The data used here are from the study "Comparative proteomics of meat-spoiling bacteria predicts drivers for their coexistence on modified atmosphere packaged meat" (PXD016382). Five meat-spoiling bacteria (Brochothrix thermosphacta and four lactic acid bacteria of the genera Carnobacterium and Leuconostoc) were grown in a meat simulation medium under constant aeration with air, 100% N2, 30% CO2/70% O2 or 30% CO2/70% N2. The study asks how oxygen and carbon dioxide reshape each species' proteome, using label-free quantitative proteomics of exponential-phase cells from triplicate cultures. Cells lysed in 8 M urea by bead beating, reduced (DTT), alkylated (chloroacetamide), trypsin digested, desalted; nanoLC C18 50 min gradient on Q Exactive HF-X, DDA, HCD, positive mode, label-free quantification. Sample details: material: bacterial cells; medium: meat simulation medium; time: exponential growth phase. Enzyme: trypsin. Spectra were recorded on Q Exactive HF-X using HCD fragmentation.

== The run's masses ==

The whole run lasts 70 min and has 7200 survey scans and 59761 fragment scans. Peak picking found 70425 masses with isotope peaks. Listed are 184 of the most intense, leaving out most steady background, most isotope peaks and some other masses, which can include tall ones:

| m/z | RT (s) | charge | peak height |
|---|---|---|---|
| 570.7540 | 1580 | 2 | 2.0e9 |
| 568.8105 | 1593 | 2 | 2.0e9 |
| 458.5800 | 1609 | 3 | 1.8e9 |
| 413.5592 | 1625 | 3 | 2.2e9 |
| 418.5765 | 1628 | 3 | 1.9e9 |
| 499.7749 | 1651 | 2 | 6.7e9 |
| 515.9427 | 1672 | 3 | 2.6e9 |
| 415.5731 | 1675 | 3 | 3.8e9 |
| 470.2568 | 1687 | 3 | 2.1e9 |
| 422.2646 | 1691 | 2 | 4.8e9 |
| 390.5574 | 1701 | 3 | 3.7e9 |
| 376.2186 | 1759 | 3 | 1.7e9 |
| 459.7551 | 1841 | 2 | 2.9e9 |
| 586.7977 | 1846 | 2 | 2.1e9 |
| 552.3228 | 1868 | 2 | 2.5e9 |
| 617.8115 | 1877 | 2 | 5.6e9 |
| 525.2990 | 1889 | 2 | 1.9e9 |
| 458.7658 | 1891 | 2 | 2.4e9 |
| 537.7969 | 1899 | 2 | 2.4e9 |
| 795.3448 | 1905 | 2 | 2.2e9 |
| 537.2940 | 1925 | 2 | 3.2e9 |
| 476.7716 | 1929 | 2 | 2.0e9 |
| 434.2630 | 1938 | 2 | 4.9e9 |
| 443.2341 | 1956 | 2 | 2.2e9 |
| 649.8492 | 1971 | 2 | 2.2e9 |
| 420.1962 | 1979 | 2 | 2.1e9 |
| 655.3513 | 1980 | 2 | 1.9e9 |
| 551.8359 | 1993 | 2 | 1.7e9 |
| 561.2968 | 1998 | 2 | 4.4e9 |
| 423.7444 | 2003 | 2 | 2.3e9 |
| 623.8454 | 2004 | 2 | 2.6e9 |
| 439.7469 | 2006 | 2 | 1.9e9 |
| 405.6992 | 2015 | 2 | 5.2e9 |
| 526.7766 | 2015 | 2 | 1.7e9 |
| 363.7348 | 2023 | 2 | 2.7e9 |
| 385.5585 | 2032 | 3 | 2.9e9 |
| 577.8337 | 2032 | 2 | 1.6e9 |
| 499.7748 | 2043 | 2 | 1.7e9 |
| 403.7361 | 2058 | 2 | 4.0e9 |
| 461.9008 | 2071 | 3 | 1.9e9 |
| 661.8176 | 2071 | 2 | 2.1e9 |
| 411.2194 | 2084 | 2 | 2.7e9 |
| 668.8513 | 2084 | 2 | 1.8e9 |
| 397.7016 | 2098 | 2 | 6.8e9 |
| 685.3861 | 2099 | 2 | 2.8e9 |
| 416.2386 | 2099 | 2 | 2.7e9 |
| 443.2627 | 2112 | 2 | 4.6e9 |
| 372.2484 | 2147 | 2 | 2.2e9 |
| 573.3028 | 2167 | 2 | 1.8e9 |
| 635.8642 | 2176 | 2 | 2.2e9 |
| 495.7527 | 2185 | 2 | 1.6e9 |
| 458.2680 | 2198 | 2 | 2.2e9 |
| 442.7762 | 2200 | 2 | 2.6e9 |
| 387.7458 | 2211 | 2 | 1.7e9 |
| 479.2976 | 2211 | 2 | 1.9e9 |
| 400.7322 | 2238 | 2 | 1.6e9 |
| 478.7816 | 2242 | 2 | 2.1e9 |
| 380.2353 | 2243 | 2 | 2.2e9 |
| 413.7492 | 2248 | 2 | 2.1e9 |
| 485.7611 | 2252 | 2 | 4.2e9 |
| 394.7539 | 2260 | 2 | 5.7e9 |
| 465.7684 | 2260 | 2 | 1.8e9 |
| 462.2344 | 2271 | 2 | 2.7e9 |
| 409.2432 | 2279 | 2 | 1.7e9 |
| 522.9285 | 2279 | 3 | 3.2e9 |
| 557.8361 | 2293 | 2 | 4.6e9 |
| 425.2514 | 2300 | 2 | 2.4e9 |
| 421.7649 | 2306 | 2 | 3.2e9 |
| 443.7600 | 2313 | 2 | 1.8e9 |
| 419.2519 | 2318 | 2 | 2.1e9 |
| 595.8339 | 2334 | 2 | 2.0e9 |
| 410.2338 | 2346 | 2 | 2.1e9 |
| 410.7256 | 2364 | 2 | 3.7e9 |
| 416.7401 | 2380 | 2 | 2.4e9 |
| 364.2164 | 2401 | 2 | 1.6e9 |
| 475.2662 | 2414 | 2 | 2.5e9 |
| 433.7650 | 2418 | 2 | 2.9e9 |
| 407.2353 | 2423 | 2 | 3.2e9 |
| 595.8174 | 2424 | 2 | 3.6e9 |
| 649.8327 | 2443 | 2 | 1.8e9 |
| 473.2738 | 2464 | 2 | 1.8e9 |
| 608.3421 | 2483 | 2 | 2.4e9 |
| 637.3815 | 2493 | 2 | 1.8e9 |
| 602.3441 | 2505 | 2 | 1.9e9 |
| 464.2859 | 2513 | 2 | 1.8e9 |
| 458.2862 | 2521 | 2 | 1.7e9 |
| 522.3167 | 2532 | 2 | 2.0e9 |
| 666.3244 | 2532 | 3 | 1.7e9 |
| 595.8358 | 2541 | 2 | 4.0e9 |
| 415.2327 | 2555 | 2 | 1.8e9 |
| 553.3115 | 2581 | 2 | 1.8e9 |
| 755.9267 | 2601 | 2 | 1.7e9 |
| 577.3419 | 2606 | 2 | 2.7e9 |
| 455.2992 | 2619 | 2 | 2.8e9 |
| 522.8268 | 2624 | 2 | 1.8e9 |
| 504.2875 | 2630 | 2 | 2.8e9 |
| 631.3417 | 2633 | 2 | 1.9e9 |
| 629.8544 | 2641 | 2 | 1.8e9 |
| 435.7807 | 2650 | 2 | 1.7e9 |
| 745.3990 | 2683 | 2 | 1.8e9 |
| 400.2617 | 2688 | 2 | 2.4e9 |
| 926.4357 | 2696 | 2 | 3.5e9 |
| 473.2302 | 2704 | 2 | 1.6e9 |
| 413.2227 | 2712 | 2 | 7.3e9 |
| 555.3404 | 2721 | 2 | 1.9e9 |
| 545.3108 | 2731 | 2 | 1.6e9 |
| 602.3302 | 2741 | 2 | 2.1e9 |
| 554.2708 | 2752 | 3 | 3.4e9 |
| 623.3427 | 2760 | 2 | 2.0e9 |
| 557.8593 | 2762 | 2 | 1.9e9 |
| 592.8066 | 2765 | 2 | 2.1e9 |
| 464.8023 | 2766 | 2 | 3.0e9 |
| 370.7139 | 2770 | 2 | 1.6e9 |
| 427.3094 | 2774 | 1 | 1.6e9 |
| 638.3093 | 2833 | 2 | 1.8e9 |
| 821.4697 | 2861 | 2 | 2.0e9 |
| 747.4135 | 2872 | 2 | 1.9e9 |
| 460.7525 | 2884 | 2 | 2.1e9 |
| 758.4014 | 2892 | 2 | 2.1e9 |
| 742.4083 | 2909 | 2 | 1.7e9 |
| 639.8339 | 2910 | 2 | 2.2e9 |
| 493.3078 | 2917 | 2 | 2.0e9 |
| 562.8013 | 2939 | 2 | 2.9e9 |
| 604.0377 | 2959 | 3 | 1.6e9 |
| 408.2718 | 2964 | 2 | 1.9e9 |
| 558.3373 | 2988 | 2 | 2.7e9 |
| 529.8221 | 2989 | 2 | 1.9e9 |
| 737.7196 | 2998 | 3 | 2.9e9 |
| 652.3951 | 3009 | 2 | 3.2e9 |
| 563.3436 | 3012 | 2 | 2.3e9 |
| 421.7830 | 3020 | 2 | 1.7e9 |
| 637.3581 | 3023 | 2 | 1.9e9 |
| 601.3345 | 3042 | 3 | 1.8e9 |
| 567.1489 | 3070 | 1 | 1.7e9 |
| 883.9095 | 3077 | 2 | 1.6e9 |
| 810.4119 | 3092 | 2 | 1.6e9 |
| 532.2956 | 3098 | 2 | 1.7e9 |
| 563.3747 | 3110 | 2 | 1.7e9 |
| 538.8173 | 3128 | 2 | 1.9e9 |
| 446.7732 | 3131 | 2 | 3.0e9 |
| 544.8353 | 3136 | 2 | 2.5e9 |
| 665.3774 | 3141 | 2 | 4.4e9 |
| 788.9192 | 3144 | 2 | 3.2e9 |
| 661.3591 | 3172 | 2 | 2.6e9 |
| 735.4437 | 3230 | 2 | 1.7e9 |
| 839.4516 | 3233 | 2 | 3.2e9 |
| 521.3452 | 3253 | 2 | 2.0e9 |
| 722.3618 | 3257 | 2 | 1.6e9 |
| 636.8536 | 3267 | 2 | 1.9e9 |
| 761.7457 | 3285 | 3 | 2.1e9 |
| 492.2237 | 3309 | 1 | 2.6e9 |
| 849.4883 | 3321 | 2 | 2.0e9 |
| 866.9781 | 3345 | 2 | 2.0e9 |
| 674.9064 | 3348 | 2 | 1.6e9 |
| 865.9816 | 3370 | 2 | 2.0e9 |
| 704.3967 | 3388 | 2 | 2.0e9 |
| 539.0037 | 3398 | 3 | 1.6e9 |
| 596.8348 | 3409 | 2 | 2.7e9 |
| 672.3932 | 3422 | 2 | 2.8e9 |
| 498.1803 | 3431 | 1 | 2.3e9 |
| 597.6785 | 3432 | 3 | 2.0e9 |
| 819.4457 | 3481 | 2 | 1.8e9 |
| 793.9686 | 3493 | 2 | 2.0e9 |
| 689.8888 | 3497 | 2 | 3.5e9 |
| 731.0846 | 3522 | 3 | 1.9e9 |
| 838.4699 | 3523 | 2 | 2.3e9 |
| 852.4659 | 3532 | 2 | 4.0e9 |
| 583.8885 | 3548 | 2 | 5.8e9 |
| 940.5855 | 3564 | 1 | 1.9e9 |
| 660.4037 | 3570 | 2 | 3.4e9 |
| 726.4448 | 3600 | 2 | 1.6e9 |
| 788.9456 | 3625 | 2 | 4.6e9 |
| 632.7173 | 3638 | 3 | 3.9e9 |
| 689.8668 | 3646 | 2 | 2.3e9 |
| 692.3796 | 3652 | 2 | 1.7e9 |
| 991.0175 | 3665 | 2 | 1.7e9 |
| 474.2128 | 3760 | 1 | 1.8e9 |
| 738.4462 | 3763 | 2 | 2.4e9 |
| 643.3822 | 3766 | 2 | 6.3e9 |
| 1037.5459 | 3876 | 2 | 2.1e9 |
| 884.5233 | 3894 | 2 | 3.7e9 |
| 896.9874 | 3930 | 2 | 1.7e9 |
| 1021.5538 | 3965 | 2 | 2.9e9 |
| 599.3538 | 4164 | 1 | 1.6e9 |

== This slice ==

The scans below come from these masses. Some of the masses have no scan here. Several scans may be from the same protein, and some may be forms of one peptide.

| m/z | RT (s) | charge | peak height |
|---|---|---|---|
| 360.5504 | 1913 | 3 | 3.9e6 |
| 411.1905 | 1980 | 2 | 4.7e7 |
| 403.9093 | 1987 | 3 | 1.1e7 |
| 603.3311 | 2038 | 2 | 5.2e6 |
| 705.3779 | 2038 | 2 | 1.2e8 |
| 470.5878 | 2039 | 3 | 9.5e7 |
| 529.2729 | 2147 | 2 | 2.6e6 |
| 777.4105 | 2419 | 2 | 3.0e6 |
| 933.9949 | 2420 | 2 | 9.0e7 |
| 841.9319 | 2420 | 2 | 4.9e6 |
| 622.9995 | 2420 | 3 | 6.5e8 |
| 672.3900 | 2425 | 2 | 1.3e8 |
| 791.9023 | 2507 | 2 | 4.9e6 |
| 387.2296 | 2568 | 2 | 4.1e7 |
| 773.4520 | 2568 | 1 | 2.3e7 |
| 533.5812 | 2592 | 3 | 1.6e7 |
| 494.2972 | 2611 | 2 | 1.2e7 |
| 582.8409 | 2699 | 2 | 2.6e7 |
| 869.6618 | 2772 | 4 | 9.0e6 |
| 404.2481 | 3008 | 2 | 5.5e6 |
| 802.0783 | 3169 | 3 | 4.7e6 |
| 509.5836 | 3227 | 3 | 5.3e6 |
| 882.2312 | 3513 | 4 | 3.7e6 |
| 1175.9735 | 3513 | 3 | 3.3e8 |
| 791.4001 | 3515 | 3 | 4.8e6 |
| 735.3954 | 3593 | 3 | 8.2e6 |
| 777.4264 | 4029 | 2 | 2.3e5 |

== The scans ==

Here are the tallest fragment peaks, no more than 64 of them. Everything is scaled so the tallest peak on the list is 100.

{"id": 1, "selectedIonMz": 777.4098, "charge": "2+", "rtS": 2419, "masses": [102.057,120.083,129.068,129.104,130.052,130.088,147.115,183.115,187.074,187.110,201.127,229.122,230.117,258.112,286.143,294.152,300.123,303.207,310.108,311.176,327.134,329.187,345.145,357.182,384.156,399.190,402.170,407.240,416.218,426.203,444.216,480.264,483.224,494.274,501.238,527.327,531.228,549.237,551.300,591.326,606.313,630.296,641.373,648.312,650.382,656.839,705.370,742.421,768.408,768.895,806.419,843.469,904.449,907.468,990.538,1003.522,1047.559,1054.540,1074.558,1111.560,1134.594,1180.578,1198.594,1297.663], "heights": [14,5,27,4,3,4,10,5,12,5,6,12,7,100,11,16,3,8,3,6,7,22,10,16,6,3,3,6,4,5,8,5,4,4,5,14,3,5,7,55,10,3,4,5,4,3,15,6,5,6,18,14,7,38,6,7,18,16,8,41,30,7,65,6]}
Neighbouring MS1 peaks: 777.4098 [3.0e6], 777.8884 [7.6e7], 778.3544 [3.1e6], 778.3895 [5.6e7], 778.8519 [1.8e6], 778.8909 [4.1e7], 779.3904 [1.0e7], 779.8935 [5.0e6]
Peptide candidates:
1) LGATHAVNSGEVDGVK: 90%
Source protein: Butanediol dehydrogenase (bdhA, A0A1D2L4Z9)
Identified fragments: [(102.057, "imm. E"), (129.104, "y(1)-H2O"), (130.088, "y(1)-NH3"), (147.115, "y(1)"), (303.207, "y(3)"), (444.216, "y(9)-NH3^2+"), (480.264, "b(5)"), (551.300, "b(6)"), (606.313, "y(12)^2+"), (656.839, "y(13)^2+"), (768.408, "precursor-H2O^2+"), (768.895, "precursor-NH3^2+"), (904.449, "y(9)"), (1003.522, "y(10)"), (1074.558, "y(11)")]

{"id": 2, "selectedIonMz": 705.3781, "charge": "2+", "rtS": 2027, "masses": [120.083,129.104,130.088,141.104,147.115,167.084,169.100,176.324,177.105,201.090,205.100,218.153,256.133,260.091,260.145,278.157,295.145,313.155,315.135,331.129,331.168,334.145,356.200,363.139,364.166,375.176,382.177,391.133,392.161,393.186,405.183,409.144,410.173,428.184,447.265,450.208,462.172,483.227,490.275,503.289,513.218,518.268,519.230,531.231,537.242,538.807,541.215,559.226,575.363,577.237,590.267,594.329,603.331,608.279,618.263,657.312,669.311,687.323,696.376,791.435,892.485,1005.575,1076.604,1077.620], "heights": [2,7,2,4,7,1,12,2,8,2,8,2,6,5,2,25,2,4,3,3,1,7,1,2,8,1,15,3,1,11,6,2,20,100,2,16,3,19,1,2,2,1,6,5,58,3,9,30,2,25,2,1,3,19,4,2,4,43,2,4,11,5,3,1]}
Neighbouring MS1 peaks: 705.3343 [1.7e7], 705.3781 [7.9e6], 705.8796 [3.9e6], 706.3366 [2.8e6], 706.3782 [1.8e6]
Peptide candidates:
1) GFEALTTDKTQAK: 90%
Source protein: Butanediol dehydrogenase (bdhA, A0A1D2L4Z9)
Identified fragments: [(120.083, "imm. F"), (129.104, "y(1)-H2O"), (130.088, "y(1)-NH3"), (147.115, "y(1)"), (177.105, "a(2)"), (205.100, "b(2)"), (218.153, "y(2)"), (334.145, "b(3)"), (405.183, "b(4)"), (447.265, "y(4)"), (490.275, "a(5)"), (503.289, "y(9)^2+"), (518.268, "b(5)"), (538.807, "y(10)^2+"), (575.363, "y(5)"), (594.329, "y(11)-H2O^2+"), (603.331, "y(11)^2+"), (696.376, "precursor-H2O^2+"), (791.435, "y(7)"), (892.485, "y(8)"), (1005.575, "y(9)"), (1076.604, "y(10)")]

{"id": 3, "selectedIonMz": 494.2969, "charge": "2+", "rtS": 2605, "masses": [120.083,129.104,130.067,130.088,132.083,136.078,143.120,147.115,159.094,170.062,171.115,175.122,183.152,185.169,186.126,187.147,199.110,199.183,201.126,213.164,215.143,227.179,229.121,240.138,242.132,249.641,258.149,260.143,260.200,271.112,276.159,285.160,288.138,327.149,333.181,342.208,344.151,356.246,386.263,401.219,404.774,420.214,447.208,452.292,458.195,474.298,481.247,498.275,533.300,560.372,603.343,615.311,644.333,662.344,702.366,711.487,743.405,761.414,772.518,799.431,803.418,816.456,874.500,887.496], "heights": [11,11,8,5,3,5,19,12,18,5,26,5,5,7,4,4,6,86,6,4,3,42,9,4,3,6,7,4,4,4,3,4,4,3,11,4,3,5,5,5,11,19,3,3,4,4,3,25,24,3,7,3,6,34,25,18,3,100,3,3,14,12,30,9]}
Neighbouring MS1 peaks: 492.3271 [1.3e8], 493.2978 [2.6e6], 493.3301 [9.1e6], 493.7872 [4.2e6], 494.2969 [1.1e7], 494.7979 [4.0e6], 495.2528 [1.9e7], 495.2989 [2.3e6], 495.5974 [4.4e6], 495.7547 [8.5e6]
Peptide candidates:
1) ILVELSGEK: 99%
Source protein: Butanediol dehydrogenase (bdhA, A0A1D2L4Z9)
Identified fragments: [(129.104, "y(1)-H2O"), (130.088, "y(1)-NH3"), (147.115, "y(1)"), (185.169, "internal LV-CO"), (199.183, "a(2)"), (201.126, "internal LS"), (213.164, "internal LV"), (227.179, "b(2)"), (229.121, "internal VE"), (258.149, "y(2)-H2O"), (276.159, "y(2)"), (333.181, "y(3)"), (342.208, "internal LVE"), (420.214, "y(4)"), (533.300, "y(5)"), (644.333, "y(6)-H2O"), (662.344, "y(6)"), (743.405, "y(7)-H2O"), (761.414, "y(7)"), (874.500, "y(8)")]
Further peaks fit a co-eluting peptide: VANVEDVLK (2+, m/z 493.79): b(2) 171.115, y(2) 260.200, b(3) 285.160, y(4) 474.298, y(5) 603.343, y(7) 816.456, y(8) 887.496

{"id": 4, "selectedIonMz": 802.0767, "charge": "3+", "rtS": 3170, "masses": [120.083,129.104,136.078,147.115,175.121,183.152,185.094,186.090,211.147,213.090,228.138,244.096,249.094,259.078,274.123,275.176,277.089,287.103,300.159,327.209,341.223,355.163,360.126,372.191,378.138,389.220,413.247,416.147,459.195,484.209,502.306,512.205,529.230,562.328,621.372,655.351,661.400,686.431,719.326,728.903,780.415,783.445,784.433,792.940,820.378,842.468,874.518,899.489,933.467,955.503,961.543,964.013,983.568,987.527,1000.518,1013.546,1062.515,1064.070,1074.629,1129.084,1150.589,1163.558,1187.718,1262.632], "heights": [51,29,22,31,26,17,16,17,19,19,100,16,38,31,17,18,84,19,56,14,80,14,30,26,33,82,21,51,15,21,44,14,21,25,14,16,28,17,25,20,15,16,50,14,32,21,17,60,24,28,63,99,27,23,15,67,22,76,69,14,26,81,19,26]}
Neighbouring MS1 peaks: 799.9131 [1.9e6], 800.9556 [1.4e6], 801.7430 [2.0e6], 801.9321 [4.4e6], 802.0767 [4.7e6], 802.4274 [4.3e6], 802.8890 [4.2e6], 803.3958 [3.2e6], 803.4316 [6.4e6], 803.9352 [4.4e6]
Peptide candidates:
1) M(ox)ETVENNINILVVDDEDRIR selected as M+1: 90%
Source protein: Two-component response regulator (resD, A0A2X0RMS0)
Identified fragments: [(175.121, "y(1)"), (213.090, "b(2)-CH4SO"), (249.094, "a(2)"), (259.078, "b(2)-H2O"), (277.089, "b(2)"), (341.223, "internal INI"), (360.126, "b(3)-H2O"), (378.138, "b(3)"), (459.195, "b(4)-H2O"), (728.903, "y(12)^2+"), (780.415, "precursor-CH4SO^3+"), (842.468, "y(14)^2+"), (899.489, "y(15)^2+"), (955.503, "y(16)-NH3^2+"), (964.013, "y(16)^2+"), (1013.546, "y(17)^2+"), (1064.070, "y(18)^2+")]

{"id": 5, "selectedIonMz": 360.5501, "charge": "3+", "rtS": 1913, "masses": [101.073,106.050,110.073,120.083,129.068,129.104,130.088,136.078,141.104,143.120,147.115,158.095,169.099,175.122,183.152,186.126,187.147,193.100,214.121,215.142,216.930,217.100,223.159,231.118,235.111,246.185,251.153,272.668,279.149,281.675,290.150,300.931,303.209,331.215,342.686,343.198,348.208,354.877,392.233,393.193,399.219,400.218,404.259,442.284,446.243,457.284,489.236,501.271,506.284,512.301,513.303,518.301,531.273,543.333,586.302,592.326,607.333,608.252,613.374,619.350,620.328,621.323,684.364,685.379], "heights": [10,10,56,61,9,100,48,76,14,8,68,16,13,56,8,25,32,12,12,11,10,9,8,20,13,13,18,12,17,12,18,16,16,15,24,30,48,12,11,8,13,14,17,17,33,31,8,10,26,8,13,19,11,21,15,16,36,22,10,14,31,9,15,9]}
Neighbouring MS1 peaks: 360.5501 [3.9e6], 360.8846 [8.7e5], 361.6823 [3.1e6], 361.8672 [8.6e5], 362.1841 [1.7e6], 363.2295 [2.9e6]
Peptide candidates:
1) PIHLTNTGVK: 99%
Source protein: Butanediol dehydrogenase (bdhA, A0A1D2L4Z9)
Identified fragments: [(110.073, "imm. H"), (129.104, "y(1)-H2O"), (130.088, "y(1)-NH3"), (147.115, "y(1)"), (183.152, "a(2)"), (246.185, "y(2)"), (272.668, "b(5)-H2O^2+"), (281.675, "b(5)^2+"), (303.209, "y(3)"), (348.208, "b(3)"), (354.877, "precursor-NH3^3+"), (404.259, "y(4)"), (501.271, "y(5)-NH3"), (518.301, "y(5)"), (619.350, "y(6)")]

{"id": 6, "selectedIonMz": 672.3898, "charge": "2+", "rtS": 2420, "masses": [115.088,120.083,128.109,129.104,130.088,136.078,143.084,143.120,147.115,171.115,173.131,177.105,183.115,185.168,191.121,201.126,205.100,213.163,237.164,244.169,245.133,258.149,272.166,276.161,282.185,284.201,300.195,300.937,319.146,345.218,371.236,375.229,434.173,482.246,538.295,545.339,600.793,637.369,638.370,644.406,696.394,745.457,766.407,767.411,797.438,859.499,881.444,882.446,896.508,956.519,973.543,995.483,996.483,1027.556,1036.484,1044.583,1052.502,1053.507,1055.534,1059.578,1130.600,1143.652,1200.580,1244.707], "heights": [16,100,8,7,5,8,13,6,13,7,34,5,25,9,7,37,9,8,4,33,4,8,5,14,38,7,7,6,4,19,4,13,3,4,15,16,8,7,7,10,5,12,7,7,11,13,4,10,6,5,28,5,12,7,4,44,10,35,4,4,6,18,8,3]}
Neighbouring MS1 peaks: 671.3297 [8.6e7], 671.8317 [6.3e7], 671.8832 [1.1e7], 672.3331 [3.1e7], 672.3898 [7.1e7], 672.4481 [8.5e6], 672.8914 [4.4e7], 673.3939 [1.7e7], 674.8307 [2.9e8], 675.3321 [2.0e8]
Peptide candidates:
1) VTVANNTVSLTPK: 99%
Source protein: Two-component response regulator (resD, A0A2X0RMS0)
Identified fragments: [(129.104, "y(1)-H2O"), (130.088, "y(1)-NH3"), (143.120, "internal VA-CO"), (147.115, "y(1)"), (171.115, "internal VA"), (173.131, "a(2)"), (183.115, "b(2)-H2O"), (201.126, "b(2)"), (244.169, "y(2)"), (272.166, "internal TVA"), (282.185, "b(3)-H2O"), (300.195, "b(3)"), (345.218, "y(3)"), (371.236, "b(4)"), (545.339, "y(5)"), (644.406, "y(6)"), (745.457, "y(7)"), (859.499, "y(8)"), (956.519, "y(9)-NH3"), (973.543, "y(9)"), (1027.556, "y(10)-NH3"), (1044.583, "y(10)"), (1143.652, "y(11)"), (1244.707, "y(12)")]
Further peaks fit a co-eluting peptide: AAFGNDEVYVEK (2+, m/z 671.33): b(2) 143.084, y(2) 276.161, y(3) 375.229, y(4) 538.295, y(5) 637.369, y(6) 766.407, y(7) 881.444, y(8) 995.483, y(9) 1052.502

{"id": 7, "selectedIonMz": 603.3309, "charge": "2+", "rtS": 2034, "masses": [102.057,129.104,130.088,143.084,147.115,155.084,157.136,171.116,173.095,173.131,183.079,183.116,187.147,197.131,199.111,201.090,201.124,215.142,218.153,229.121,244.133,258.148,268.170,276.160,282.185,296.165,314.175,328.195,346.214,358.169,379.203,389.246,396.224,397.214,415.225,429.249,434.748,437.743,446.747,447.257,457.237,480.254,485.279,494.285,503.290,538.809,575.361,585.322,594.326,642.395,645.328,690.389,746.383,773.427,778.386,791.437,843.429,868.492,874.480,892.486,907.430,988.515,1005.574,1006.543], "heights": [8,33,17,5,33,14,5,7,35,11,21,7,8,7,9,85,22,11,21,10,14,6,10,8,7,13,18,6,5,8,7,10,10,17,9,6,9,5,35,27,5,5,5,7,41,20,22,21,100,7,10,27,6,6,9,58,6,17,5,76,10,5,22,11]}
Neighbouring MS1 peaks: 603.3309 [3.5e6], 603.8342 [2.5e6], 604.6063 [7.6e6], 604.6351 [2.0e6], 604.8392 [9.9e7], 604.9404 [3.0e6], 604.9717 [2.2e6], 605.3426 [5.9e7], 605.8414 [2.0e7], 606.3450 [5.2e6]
Compared with scan 2, this peptide measures about 204.09 Da lighter. The two peak together, so the shorter may have broken off the longer in the ion source. The peaks in common include that scan's y(1), y(2), y(5), y(7), y(8), y(9), y(9)^2+ and y(10)^2+. Shifted by that mass: that scan's b(4) to 201.090 (b(2) here), b(5) to 314.175 (b(3) here).
Peptide candidates:
1) EALTTDKTQAK: 99%
Source protein: Butanediol dehydrogenase (bdhA, A0A1D2L4Z9)
Identified fragments: [(102.057, "a(1)"), (129.104, "y(1)-H2O"), (130.088, "y(1)-NH3"), (147.115, "y(1)"), (173.095, "a(2)"), (183.079, "b(2)-H2O"), (187.147, "internal LT-CO"), (197.131, "internal LT-H2O"), (201.090, "b(2)"), (201.124, "y(2)-NH3"), (215.142, "internal LT"), (218.153, "y(2)"), (244.133, "internal DK"), (296.165, "b(3)-H2O"), (314.175, "b(3)"), (346.214, "y(3)"), (396.224, "y(7)^2+"), (397.214, "b(4)-H2O"), (415.225, "b(4)"), (429.249, "y(4)-H2O"), (437.743, "y(8)-H2O^2+"), (446.747, "y(8)^2+"), (494.285, "y(9)-H2O^2+"), (503.290, "y(9)^2+"), (538.809, "y(10)^2+"), (575.361, "y(5)"), (594.326, "precursor-H2O^2+"), (690.389, "y(6)"), (773.427, "y(7)-H2O"), (791.437, "y(7)"), (843.429, "b(8)-NH3"), (874.480, "y(8)-H2O"), (892.486, "y(8)"), (988.515, "b(9)"), (1005.574, "y(9)")]

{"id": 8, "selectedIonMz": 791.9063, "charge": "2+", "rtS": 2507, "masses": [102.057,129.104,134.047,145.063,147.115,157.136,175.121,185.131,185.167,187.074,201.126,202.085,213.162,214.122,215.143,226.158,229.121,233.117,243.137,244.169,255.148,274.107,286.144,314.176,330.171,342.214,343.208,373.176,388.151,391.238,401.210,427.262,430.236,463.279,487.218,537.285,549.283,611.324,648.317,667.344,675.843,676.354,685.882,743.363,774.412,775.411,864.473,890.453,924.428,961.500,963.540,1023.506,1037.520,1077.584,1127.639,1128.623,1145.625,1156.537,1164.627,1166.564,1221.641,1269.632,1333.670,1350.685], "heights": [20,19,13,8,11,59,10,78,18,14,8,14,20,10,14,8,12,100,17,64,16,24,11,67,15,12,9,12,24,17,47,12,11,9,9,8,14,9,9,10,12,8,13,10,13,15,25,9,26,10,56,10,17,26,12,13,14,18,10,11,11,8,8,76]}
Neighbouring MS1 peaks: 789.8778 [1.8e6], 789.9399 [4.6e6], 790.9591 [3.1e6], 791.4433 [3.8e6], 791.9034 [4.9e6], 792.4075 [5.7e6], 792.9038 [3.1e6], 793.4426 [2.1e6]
Peptide candidates:
1) ALELGATHAVNSGEVD: 99%
Source protein: Butanediol dehydrogenase (bdhA, A0A1D2L4Z9)
Identified fragments: [(102.057, "imm. E"), (134.047, "y(1)"), (145.063, "internal SG"), (157.136, "a(2)"), (185.131, "b(2)"), (187.074, "internal GE"), (201.126, "internal EV-CO"), (202.085, "internal NS"), (214.122, "internal VN"), (215.143, "internal LE-CO"), (229.121, "internal EV"), (233.117, "y(2)"), (243.137, "internal LE"), (274.107, "internal SGE"), (286.144, "internal GEV"), (314.176, "b(3)"), (373.176, "internal SGEV"), (388.151, "internal NSGE"), (427.262, "b(4)"), (611.324, "b(13)^2+"), (675.843, "b(14)^2+"), (864.473, "b(9)"), (963.540, "b(10)"), (1077.584, "b(11)"), (1156.537, "y(12)"), (1164.627, "b(12)"), (1221.641, "b(13)"), (1269.632, "y(13)"), (1333.670, "b(14)-NH3"), (1350.685, "b(14)")]

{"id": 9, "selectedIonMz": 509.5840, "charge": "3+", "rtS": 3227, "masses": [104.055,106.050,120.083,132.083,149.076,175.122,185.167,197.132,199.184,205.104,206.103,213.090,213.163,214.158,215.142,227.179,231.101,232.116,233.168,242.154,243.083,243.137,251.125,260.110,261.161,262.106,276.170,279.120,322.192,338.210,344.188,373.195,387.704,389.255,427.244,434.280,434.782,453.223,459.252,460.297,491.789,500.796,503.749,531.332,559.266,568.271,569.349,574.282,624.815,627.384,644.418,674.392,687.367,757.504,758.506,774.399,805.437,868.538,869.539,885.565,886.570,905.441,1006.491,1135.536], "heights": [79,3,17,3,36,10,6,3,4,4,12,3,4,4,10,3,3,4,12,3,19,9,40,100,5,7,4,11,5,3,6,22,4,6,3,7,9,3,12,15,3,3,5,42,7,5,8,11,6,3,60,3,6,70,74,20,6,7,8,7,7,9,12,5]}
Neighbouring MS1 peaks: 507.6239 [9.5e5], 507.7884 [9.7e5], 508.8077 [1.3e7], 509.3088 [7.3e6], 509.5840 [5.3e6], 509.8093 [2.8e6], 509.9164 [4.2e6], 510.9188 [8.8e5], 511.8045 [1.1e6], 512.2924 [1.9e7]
Peptide candidates:
1) MFLETMSIDHFR: 99%
Source protein: DNA replication and repair protein RecF (recF, A0A1D2LGQ6)
Identified fragments: [(104.055, "imm. M"), (120.083, "imm. F"), (175.122, "y(1)"), (251.125, "a(2)"), (279.120, "b(2)"), (322.192, "y(2)"), (344.188, "y(5)^2+"), (387.704, "y(6)^2+"), (453.223, "y(7)^2+"), (459.252, "y(3)"), (503.749, "y(8)^2+"), (559.266, "y(9)-H2O^2+"), (568.271, "y(9)^2+"), (574.282, "y(4)"), (624.815, "y(10)^2+"), (687.367, "y(5)"), (774.399, "y(6)"), (905.441, "y(7)"), (1006.491, "y(8)"), (1135.536, "y(9)")]
Further peaks fit a co-eluting peptide: MQILAALTR (2+, m/z 508.81): b(2) 260.110, y(2) 276.170, b(3) 373.195, y(3) 389.255, y(4) 460.297, y(5) 531.332, y(6) 644.418, y(7) 757.504, y(8) 885.565

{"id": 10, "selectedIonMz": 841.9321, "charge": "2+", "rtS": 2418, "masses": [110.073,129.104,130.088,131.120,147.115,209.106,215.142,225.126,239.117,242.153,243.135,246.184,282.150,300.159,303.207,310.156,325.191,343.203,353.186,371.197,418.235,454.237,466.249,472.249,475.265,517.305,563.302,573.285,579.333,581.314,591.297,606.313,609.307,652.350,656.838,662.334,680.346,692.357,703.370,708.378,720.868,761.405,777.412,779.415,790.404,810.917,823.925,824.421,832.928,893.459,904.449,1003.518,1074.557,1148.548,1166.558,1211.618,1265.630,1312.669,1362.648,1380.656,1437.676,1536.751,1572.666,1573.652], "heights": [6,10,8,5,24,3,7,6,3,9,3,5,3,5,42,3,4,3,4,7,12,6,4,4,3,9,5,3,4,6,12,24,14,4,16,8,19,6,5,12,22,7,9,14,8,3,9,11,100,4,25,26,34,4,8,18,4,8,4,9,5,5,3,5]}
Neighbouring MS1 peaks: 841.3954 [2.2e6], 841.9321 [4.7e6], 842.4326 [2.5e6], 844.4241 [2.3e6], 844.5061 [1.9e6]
Relative to scan 1, the neutral mass is about 129.04 Da heavier. The two peak together, so the shorter may have broken off the longer in the ion source. Shared peaks include that scan's y(1), y(3), y(9), y(10), y(11), y(12)^2+ and y(13)^2+. Moved by the same mass: scan 1's b(5) to 609.307 (b(6) here), b(6) to 680.346 (b(7) here).
Peptide candidates:
1) ELGATHAVNSGEVDGVK: 99%
Source protein: Butanediol dehydrogenase (bdhA, A0A1D2L4Z9)
Identified fragments: [(110.073, "imm. H"), (129.104, "y(1)-H2O"), (130.088, "y(1)-NH3"), (147.115, "y(1)"), (209.106, "internal HA"), (215.142, "a(2)"), (225.126, "b(2)-H2O"), (239.117, "internal TH"), (242.153, "internal LGA"), (243.135, "b(2)"), (246.184, "y(2)"), (282.150, "b(3)-H2O"), (300.159, "b(3)"), (303.207, "y(3)"), (310.156, "internal ATH"), (343.203, "a(4)"), (353.186, "b(4)-H2O"), (371.197, "b(4)"), (418.235, "y(4)"), (454.237, "b(5)-H2O"), (472.249, "b(5)"), (517.305, "y(5)"), (581.314, "a(6)"), (591.297, "b(6)-H2O"), (606.313, "y(12)^2+"), (609.307, "b(6)"), (652.350, "a(7)"), (656.838, "y(13)^2+"), (662.334, "b(7)-H2O"), (680.346, "b(7)"), (692.357, "y(14)^2+"), (703.370, "y(7)"), (720.868, "y(15)^2+"), (761.405, "b(8)-H2O"), (777.412, "y(16)^2+"), (779.415, "b(8)"), (790.404, "y(8)"), (832.928, "precursor-H2O^2+"), (893.459, "b(9)"), (904.449, "y(9)"), (1003.518, "y(10)"), (1074.557, "y(11)"), (1148.548, "b(12)-H2O"), (1166.558, "b(12)"), (1211.618, "y(12)"), (1265.630, "b(13)"), (1312.669, "y(13)"), (1362.648, "b(14)-H2O"), (1380.656, "b(14)"), (1437.676, "b(15)"), (1536.751, "b(16)")]

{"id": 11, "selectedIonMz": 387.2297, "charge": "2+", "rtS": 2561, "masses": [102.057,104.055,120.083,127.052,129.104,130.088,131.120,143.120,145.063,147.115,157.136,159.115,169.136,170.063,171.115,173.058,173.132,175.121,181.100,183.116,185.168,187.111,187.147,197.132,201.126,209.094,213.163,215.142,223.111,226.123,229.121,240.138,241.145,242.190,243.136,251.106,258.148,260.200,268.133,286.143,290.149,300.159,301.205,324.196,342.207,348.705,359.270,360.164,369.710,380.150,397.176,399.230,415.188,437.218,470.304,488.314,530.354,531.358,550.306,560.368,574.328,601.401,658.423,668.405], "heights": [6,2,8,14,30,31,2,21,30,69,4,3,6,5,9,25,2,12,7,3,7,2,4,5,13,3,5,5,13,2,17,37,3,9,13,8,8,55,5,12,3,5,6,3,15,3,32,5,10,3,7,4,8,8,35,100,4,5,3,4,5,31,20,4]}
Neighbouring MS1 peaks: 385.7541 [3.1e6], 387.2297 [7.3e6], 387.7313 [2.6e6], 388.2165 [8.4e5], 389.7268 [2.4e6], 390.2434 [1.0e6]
Peptide candidates:
1) DGLEVLK: 99%
Source protein: Two-component response regulator (resD, A0A2X0RMS0)
Identified fragments: [(102.057, "imm. E"), (129.104, "y(1)-H2O"), (130.088, "y(1)-NH3"), (143.120, "internal GL-CO"), (145.063, "a(2)"), (147.115, "y(1)"), (171.115, "internal GL"), (173.058, "b(2)"), (185.168, "internal VL-CO"), (201.126, "internal EV-CO"), (213.163, "internal VL"), (215.142, "internal LE-CO"), (229.121, "internal EV"), (242.190, "y(2)-H2O"), (243.136, "internal LE"), (258.148, "a(3)"), (260.200, "y(2)"), (268.133, "b(3)-H2O"), (286.143, "b(3)"), (300.159, "internal GLE"), (301.205, "y(5)^2+"), (324.196, "internal LEV-H2O"), (342.207, "internal LEV"), (359.270, "y(3)"), (397.176, "b(4)-H2O"), (399.230, "internal GLEV"), (415.188, "b(4)"), (470.304, "y(4)-H2O"), (488.314, "y(4)"), (601.401, "y(5)"), (658.423, "y(6)")]

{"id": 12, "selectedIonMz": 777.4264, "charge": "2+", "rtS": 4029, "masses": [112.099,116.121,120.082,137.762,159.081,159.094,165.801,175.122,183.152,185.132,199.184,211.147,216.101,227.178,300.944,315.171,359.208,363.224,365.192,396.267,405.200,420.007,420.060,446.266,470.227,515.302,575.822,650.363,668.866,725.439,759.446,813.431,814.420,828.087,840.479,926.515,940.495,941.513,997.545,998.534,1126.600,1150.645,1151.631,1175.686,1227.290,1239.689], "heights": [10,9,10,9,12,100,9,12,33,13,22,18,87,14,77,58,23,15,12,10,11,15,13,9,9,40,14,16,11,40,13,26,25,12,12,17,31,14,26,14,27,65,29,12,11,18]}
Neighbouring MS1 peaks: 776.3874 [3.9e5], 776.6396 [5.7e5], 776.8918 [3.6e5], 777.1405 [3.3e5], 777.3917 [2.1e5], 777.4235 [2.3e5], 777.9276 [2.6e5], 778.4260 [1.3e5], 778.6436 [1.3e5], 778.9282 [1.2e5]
Peptide candidates:
1) TNVLEAIYTLAM(ox)AK: 99%
Source protein: DNA replication and repair protein RecF (recF, A0A1D2LGQ6)
Identified fragments: [(216.101, "b(2)"), (315.171, "b(3)"), (365.192, "y(3)"), (650.363, "y(6)"), (813.431, "y(7)"), (926.515, "y(8)"), (997.545, "y(9)"), (1126.600, "y(10)"), (1175.686, "y(11)-CH4SO"), (1239.689, "y(11)")]

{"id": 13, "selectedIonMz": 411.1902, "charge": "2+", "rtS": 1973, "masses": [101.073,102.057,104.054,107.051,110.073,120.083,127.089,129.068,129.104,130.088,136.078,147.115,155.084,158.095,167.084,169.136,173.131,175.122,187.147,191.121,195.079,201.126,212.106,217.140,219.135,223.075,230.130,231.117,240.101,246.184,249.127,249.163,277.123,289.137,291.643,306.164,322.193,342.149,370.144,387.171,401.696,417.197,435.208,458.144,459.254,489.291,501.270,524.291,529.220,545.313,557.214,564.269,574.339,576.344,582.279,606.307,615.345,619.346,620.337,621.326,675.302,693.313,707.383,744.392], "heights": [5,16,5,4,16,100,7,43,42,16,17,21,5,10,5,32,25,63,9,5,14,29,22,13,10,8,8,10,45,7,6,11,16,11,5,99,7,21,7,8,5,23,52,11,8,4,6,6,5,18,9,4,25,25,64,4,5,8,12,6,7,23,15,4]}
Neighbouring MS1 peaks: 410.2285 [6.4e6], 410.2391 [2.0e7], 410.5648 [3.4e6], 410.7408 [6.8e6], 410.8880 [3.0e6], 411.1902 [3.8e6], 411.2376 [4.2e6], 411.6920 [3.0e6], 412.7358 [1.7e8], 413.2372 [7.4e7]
Peptide candidates: no reliable match

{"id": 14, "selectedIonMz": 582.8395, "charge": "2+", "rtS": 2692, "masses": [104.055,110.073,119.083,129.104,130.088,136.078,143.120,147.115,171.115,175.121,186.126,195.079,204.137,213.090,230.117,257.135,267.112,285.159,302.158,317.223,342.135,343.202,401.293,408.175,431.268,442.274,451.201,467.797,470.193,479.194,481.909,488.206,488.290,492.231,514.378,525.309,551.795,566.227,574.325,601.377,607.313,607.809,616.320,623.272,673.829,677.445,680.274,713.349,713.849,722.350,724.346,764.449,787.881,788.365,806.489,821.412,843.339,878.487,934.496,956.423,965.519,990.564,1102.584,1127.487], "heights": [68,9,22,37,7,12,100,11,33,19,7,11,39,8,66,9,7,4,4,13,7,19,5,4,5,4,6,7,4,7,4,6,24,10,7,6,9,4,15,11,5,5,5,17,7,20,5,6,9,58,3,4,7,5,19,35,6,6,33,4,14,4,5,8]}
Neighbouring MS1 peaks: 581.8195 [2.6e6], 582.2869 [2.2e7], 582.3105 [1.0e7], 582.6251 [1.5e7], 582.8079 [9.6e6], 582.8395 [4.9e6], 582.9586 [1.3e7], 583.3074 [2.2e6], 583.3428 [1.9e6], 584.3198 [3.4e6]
Peptide candidates:
1) RLLAMYLER: 60%
2) another sequence or form: 40%
Source protein: Two-component response regulator (resD, A0A2X0RMS0), if the peptide is right
Identified fragments: [(104.055, "imm. M"), (136.078, "imm. Y"), (175.121, "y(1)"), (574.325, "precursor-NH3^2+"), (990.564, "b(8)")]

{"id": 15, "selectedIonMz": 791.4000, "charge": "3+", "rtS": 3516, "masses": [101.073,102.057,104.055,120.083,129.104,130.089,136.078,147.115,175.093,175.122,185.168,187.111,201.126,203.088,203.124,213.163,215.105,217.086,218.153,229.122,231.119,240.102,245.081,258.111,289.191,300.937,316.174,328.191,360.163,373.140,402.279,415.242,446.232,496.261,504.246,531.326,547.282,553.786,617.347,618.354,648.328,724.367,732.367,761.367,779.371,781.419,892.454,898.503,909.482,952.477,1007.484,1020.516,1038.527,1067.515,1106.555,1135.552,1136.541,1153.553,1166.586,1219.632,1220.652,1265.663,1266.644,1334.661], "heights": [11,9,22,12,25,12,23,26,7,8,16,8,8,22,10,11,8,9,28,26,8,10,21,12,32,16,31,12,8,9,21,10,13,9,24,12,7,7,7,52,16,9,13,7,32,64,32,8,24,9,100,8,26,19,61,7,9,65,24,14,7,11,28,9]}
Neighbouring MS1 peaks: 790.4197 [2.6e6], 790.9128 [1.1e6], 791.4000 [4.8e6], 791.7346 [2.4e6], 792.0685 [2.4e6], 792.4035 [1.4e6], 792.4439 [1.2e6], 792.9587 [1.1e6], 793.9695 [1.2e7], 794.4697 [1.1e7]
Peptide candidates:
1) KTTDTTMLDVLDEQYSELAAK: 99%
Source protein: DNA replication and repair protein RecF (recF, A0A1D2LGQ6)
Identified fragments: [(101.073, "imm. Q"), (102.057, "imm. E"), (104.055, "imm. M"), (129.104, "y(1)-H2O"), (130.089, "y(1)-NH3"), (136.078, "imm. Y"), (147.115, "y(1)"), (185.168, "internal VL-CO"), (201.126, "y(2)-NH3"), (213.163, "internal VL"), (215.105, "b(4)-NH3^2+"), (217.086, "internal TD"), (218.153, "y(2)"), (229.122, "internal LD"), (240.102, "internal EQ-H2O"), (245.081, "internal DE"), (258.111, "internal EQ"), (289.191, "y(3)"), (328.191, "internal LDV"), (360.163, "internal MLD"), (373.140, "internal DEQ"), (402.279, "y(4)"), (446.232, "b(4)"), (504.246, "b(9)^2+"), (531.326, "y(5)"), (547.282, "b(5)"), (553.786, "b(10)^2+"), (618.354, "y(6)"), (648.328, "b(6)"), (732.367, "b(13)^2+"), (761.367, "b(7)-H2O"), (779.371, "b(7)"), (781.419, "y(7)"), (892.454, "b(8)"), (909.482, "y(8)"), (1007.484, "b(9)"), (1020.516, "y(9)-H2O"), (1038.527, "y(9)"), (1106.555, "b(10)"), (1135.552, "y(10)-H2O"), (1153.553, "y(10)"), (1219.632, "b(11)"), (1266.644, "y(11)"), (1334.661, "b(12)")]

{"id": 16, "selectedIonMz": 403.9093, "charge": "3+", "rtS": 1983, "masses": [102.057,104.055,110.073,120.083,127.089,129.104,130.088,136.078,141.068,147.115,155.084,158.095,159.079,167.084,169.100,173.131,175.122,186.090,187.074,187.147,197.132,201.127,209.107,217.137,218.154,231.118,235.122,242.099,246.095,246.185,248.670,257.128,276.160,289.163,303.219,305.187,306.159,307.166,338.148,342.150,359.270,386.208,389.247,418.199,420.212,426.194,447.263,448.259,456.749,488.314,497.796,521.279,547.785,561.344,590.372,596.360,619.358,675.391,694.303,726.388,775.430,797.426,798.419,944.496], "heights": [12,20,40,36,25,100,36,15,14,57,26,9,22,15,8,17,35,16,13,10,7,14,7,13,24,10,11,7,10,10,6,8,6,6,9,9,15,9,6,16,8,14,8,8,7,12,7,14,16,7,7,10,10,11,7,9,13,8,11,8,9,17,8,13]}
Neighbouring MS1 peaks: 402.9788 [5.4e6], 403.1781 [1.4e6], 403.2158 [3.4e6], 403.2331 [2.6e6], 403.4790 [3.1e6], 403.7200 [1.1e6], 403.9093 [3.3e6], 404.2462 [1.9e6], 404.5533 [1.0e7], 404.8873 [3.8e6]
Peptide candidates: no reliable match

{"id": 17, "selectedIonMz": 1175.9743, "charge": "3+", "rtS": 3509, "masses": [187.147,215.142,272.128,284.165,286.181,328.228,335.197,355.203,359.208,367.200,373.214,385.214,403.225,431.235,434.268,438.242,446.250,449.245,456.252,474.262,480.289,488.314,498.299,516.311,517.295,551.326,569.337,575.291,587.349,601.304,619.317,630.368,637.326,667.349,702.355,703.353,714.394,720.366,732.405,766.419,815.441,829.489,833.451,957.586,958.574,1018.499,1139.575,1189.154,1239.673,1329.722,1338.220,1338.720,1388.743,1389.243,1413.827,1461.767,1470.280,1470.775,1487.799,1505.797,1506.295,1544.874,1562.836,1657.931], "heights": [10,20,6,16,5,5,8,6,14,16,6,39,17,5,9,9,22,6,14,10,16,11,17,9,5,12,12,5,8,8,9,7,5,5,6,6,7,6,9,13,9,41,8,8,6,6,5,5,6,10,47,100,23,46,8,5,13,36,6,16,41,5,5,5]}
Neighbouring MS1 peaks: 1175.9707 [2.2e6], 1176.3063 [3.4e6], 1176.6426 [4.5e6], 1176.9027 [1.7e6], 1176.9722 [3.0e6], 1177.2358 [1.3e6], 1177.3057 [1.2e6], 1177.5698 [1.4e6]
Peptide candidates:
1) LTSTIAYTPTTFQQTVDLMGTGQLKPQGIVTSK: 90%
Source protein: Butanediol dehydrogenase (bdhA, A0A1D2L4Z9)
Identified fragments: [(187.147, "a(2)"), (215.142, "b(2)"), (284.165, "b(3)-H2O"), (286.181, "internal TIA"), (335.197, "y(3)"), (373.214, "internal STIA"), (385.214, "b(4)-H2O"), (403.225, "b(4)"), (434.268, "y(4)"), (449.245, "internal TIAY"), (488.314, "a(5)"), (498.299, "b(5)-H2O"), (516.311, "b(5)"), (569.337, "b(6)-H2O"), (575.291, "internal PTTFQ"), (587.349, "b(6)"), (703.353, "internal PTTFQQ"), (732.405, "b(7)-H2O"), (829.489, "y(8)"), (833.451, "b(8)-H2O"), (957.586, "y(9)"), (1329.722, "y(25)-NH3^2+"), (1338.220, "y(25)^2+"), (1338.720, "y(25)^2+ 13C"), (1388.743, "y(26)^2+"), (1389.243, "b(26)-NH3^2+"), (1413.827, "y(14)"), (1461.767, "b(27)^2+"), (1470.280, "y(27)^2+"), (1470.775, "y(27)^2+ 13C"), (1505.797, "y(28)^2+"), (1506.295, "y(28)^2+ 13C"), (1544.874, "y(15)"), (1657.931, "y(16)")]

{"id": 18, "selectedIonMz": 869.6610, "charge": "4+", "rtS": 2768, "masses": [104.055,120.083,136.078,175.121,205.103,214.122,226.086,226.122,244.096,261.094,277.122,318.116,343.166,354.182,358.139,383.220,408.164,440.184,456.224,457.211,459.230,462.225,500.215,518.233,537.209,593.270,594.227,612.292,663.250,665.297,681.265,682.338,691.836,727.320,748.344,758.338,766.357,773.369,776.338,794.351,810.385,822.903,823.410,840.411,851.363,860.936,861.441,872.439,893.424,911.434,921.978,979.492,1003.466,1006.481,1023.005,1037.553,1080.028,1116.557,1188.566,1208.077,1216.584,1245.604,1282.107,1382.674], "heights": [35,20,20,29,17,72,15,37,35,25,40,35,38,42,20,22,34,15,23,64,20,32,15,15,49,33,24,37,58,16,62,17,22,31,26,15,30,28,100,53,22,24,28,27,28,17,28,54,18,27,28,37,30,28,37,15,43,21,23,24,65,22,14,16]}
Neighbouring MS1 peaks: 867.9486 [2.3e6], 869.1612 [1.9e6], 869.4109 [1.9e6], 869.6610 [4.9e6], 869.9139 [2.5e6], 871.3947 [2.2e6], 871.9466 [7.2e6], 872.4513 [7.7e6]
Peptide candidates:
1) VNENPQQTMGSENSDVVVYHELYIDNDAHR selected as M+2: 99%
Source protein: Two-component response regulator (resD, A0A2X0RMS0)
Identified fragments: [(104.055, "imm. M"), (136.078, "imm. Y"), (175.121, "y(1)"), (214.122, "b(2)"), (226.086, "internal NE-H2O"), (226.122, "internal PQ"), (244.096, "internal NE"), (343.166, "b(3)"), (354.182, "internal PQQ"), (358.139, "internal NEN"), (383.220, "y(3)"), (440.184, "b(4)-NH3"), (457.211, "b(4)"), (612.292, "y(5)"), (665.297, "b(6)-NH3"), (682.338, "y(17)^3+"), (691.836, "y(11)^2+"), (727.320, "y(6)"), (773.369, "y(12)^2+"), (810.385, "b(7)"), (822.903, "y(13)^2+"), (823.410, "y(13)^2+ 13C"), (840.411, "y(7)"), (872.439, "y(14)^2+"), (893.424, "b(8)-H2O"), (911.434, "b(8)"), (921.978, "y(15)^2+"), (979.492, "y(16)^2+"), (1003.466, "y(8)"), (1006.481, "y(26)^3+"), (1023.005, "y(17)^2+"), (1080.028, "y(18)^2+"), (1116.557, "y(9)"), (1216.584, "y(21)^2+"), (1245.604, "y(10)"), (1282.107, "y(22)^2+"), (1382.674, "y(11)")]

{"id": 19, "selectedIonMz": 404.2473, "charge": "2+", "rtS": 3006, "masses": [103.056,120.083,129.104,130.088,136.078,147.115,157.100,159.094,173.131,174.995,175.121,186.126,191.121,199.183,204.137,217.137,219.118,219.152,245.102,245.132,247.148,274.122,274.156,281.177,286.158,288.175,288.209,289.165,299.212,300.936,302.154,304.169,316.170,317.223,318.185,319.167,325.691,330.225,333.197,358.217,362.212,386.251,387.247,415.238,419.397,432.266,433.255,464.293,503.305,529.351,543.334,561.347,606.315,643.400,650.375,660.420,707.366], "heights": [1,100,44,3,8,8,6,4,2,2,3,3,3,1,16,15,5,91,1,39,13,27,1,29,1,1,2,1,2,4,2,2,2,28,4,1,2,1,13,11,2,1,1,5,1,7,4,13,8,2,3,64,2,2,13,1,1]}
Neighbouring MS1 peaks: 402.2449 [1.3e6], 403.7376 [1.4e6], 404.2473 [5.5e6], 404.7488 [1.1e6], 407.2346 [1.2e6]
Peptide candidates:
1) FVPFIGK: 99%
Source protein: Uncharacterized protein (BTBSAS_20164, A0A2X0QBU2)
Identified fragments: [(120.083, "imm. F"), (129.104, "y(1)-H2O"), (130.088, "y(1)-NH3"), (147.115, "y(1)"), (186.126, "y(2)-H2O"), (204.137, "y(2)"), (217.137, "internal PF-CO"), (219.152, "a(2)"), (245.132, "internal PF"), (247.148, "b(2)"), (281.177, "y(5)^2+"), (299.212, "y(3)-H2O"), (317.223, "y(3)"), (318.185, "internal FIG"), (358.217, "internal PFI"), (415.238, "internal PFIG"), (464.293, "y(4)"), (561.347, "y(5)"), (660.420, "y(6)")]
Further peaks fit a co-eluting peptide: GVFAVWK (2+, m/z 403.74): b(2) 157.100, b(3) 304.169, y(2) 333.197, y(3) 432.266, y(4) 503.305, y(5) 650.375

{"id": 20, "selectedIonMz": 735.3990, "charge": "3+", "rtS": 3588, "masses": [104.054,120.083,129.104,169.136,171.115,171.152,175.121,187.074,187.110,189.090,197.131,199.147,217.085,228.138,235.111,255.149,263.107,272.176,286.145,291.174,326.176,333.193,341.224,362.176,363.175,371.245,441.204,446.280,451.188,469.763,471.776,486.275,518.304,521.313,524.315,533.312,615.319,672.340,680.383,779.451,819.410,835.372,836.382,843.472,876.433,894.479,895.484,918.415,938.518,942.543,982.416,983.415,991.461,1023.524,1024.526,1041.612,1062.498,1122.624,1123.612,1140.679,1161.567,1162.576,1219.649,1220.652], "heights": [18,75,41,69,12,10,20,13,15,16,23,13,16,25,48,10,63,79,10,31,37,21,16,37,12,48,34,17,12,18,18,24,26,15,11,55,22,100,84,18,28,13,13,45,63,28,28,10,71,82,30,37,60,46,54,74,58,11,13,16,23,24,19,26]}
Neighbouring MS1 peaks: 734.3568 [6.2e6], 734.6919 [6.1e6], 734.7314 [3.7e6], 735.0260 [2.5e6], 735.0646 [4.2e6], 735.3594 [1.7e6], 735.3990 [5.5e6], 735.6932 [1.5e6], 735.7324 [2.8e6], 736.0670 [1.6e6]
Peptide candidates:
1) DFVVQLSEYAIPIHSEISR selected as M+1: 75%
2) another sequence or form: 25%
Source protein: DNA replication and repair protein RecF (recF, A0A1D2LGQ6), if the peptide is right
Identified fragments: [(120.083, "imm. F"), (175.121, "y(1)"), (235.111, "a(2)"), (263.107, "b(2)"), (362.176, "b(3)"), (469.763, "y(8)^2+"), (486.275, "y(4)-H2O"), (938.518, "y(8)")]

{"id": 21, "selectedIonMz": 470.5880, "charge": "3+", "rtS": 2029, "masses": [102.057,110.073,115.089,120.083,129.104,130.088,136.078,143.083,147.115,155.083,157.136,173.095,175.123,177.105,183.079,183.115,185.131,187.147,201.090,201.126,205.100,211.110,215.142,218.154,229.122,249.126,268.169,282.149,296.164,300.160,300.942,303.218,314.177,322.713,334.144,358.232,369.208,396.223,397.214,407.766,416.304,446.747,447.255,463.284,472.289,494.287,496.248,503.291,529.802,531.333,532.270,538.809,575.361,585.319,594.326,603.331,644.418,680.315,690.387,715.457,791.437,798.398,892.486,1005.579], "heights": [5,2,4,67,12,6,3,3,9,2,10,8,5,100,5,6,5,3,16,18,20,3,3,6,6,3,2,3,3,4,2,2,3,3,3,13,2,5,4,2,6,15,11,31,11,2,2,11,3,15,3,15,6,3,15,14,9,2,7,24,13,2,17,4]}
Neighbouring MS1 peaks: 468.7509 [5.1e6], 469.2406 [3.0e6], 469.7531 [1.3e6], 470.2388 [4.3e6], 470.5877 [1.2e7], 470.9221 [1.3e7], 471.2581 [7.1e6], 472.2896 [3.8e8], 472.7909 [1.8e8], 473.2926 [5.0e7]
The same neutral mass as scan 2, at another charge and at about the same time. Shared peaks include scan 2's y(2), y(5), y(7), y(8), y(9), y(9)^2+, y(10)^2+ and y(11)^2+.
Peptide candidates:
1) GFEALTTDKTQAK: 99%
Source protein: Butanediol dehydrogenase (bdhA, A0A1D2L4Z9)
Identified fragments: [(102.057, "imm. E"), (120.083, "imm. F"), (129.104, "y(1)-H2O"), (130.088, "y(1)-NH3"), (147.115, "y(1)"), (157.136, "internal AL-CO"), (173.095, "internal EA-CO"), (177.105, "a(2)"), (183.079, "internal EA-H2O"), (185.131, "internal AL"), (187.147, "internal LT-CO"), (201.090, "internal EA"), (201.126, "y(2)-NH3"), (205.100, "b(2)"), (215.142, "internal LT"), (218.154, "y(2)"), (296.164, "internal EAL-H2O"), (314.177, "internal EAL"), (334.144, "b(3)"), (396.223, "y(7)^2+"), (446.747, "y(8)^2+"), (494.287, "y(9)-H2O^2+"), (503.291, "y(9)^2+"), (529.802, "y(10)-H2O^2+"), (538.809, "y(10)^2+"), (575.361, "y(5)"), (594.326, "y(11)-H2O^2+"), (603.331, "y(11)^2+"), (690.387, "y(6)"), (791.437, "y(7)"), (892.486, "y(8)"), (1005.579, "y(9)")]

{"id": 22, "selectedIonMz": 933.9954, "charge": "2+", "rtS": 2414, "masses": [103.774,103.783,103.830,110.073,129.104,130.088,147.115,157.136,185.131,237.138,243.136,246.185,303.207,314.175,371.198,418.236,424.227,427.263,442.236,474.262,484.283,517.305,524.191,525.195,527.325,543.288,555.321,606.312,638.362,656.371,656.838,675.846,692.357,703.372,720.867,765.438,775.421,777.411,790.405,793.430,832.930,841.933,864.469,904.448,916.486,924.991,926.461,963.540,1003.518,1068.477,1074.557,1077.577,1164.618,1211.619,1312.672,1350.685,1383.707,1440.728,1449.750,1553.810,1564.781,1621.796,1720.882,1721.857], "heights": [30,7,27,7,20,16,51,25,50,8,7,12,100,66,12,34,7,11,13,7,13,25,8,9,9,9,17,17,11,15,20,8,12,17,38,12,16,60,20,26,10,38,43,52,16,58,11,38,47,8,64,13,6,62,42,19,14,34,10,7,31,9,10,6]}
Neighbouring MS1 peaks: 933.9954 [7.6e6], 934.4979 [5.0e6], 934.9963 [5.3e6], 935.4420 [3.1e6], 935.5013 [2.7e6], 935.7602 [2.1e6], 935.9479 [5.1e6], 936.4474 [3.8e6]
Compared with scan 10, this peptide measures about 184.13 Da heavier. The two peak together, so the shorter may have broken off the longer in the ion source. Shared peaks include that scan's y(11), y(12), y(12)^2+, y(13), y(13)^2+, y(14)^2+, y(15)^2+ and y(16)^2+. Moved by the same mass: that scan's b(2) to 427.263 (b(4) here), b(3) to 484.283 (b(5) here), b(4) to 555.321 (b(6) here), b(5) to 656.371 (b(7) here), b(6) to 793.430 (b(8) here).
Peptide candidates:
1) ALELGATHAVNSGEVDGVK: 99%
Source protein: Butanediol dehydrogenase (bdhA, A0A1D2L4Z9)
Identified fragments: [(110.073, "imm. H"), (129.104, "y(1)-H2O"), (130.088, "y(1)-NH3"), (147.115, "y(1)"), (157.136, "a(2)"), (185.131, "b(2)"), (243.136, "internal LE"), (246.185, "y(2)"), (303.207, "y(3)"), (314.175, "b(3)"), (371.198, "internal ELGA"), (418.236, "y(4)"), (427.263, "b(4)"), (484.283, "b(5)"), (517.305, "y(5)"), (527.325, "a(6)"), (555.321, "b(6)"), (606.312, "y(12)^2+"), (638.362, "b(7)-H2O"), (656.371, "b(7)"), (656.838, "y(13)^2+"), (675.846, "b(14)^2+"), (692.357, "y(14)^2+"), (703.372, "y(7)"), (720.867, "y(15)^2+"), (765.438, "a(8)"), (775.421, "b(8)-H2O"), (777.411, "y(16)^2+"), (790.405, "y(8)"), (793.430, "b(8)"), (832.930, "y(17)-H2O^2+"), (841.933, "y(17)^2+"), (864.469, "b(9)"), (904.448, "y(9)"), (924.991, "precursor-H2O^2+"), (963.540, "b(10)"), (1003.518, "y(10)"), (1074.557, "y(11)"), (1077.577, "b(11)"), (1164.618, "b(12)"), (1211.619, "y(12)"), (1312.672, "y(13)"), (1350.685, "b(14)"), (1383.707, "y(14)"), (1440.728, "y(15)"), (1449.750, "b(15)"), (1553.810, "y(16)"), (1564.781, "b(16)"), (1621.796, "b(17)"), (1720.882, "b(18)")]

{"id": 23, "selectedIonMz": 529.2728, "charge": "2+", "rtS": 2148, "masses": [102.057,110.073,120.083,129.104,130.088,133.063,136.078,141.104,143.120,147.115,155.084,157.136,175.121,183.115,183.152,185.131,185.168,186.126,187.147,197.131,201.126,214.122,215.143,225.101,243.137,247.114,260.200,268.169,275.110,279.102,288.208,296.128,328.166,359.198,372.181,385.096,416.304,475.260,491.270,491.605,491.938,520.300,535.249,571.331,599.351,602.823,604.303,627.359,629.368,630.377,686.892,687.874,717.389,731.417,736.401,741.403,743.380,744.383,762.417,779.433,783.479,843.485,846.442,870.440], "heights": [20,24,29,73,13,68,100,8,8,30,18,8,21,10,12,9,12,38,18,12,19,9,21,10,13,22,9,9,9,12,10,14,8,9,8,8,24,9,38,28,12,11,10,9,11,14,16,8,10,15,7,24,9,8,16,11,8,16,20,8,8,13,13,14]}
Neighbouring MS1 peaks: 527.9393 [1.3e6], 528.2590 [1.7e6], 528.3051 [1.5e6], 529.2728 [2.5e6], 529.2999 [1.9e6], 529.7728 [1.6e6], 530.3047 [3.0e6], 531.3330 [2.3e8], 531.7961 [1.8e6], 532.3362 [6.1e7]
Peptide candidates:
1) KVLEEYYN: 60%
2) another sequence or form: 40%
Source protein: Penicillin-binding transpeptidase domain-containing protein (BTBSAS_150067, A0A1D2KUQ2), if the peptide is right
Identified fragments: [(133.063, "y(1)"), (136.078, "imm. Y"), (279.102, "y(2)-NH3"), (296.128, "y(2)"), (599.351, "b(5)"), (744.383, "b(6)-H2O"), (762.417, "b(6)")]

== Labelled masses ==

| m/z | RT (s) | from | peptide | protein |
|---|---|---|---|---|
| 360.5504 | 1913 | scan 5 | PIHLTNTGVK | bdhA |
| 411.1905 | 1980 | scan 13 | unassigned | - |
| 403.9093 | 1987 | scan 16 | unassigned | - |
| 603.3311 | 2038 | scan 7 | EALTTDKTQAK | bdhA |
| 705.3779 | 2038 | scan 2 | GFEALTTDKTQAK | bdhA |
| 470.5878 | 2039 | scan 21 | GFEALTTDKTQAK | bdhA |
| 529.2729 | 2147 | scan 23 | KVLEEYYN (uncertain) | Penicillin-binding transpeptidase domain-containing protein (A0A1D2KUQ2), if the peptide is right |
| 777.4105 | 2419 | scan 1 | LGATHAVNSGEVDGVK | bdhA |
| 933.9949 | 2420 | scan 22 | ALELGATHAVNSGEVDGVK | bdhA |
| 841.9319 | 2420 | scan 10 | ELGATHAVNSGEVDGVK | bdhA |
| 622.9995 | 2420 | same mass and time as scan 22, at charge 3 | ALELGATHAVNSGEVDGVK | bdhA |
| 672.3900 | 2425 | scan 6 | VTVANNTVSLTPK | resD |
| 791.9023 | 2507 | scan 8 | ALELGATHAVNSGEVD | bdhA |
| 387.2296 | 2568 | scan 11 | DGLEVLK | resD |
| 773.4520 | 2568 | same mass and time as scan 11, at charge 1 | DGLEVLK | resD |
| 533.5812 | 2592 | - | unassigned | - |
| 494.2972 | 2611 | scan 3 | ILVELSGEK | bdhA |
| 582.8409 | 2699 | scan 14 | RLLAMYLER (uncertain) | resD, if the peptide is right |
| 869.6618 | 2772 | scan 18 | VNENPQQTMGSENSDVVVYHELYIDNDAHR selected as M+2 | resD |
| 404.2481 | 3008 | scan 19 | FVPFIGK | Uncharacterized protein (A0A2X0QBU2) |
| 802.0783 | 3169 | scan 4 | M(ox)ETVENNINILVVDDEDRIR selected as M+1 | resD |
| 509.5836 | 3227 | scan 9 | MFLETMSIDHFR | recF |
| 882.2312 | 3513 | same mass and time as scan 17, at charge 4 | LTSTIAYTPTTFQQTVDLMGTGQLKPQGIVTSK | bdhA |
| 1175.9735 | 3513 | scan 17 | LTSTIAYTPTTFQQTVDLMGTGQLKPQGIVTSK | bdhA |
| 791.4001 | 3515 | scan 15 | KTTDTTMLDVLDEQYSELAAK | recF |
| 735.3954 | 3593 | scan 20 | DFVVQLSEYAIPIHSEISR selected as M+1 (uncertain) | recF, if the peptide is right |
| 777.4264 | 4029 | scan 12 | TNVLEAIYTLAM(ox)AK | recF |

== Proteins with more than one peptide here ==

- Scans 1, 2, 3, 5, 7, 8, 10, 17, 21 and 22: 9 peptides of Butanediol dehydrogenase (bdhA, A0A1D2L4Z9). These scans cover residues 208-226, 276-318 and 328-349 of its 349 residues.
- Scans 4, 6, 11 and 18: 4 peptides of Two-component response regulator (resD, A0A2X0RMS0). These scans cover residues 1-20, 65-71 and 125-167 of its 240 residues. Scan 14 may belong here too.
- Scans 9, 12 and 15: 3 peptides of DNA replication and repair protein RecF (recF, A0A1D2LGQ6). These scans cover residues 1-12, 37-50 and 171-191 of its 383 residues. Scan 20 may belong here too.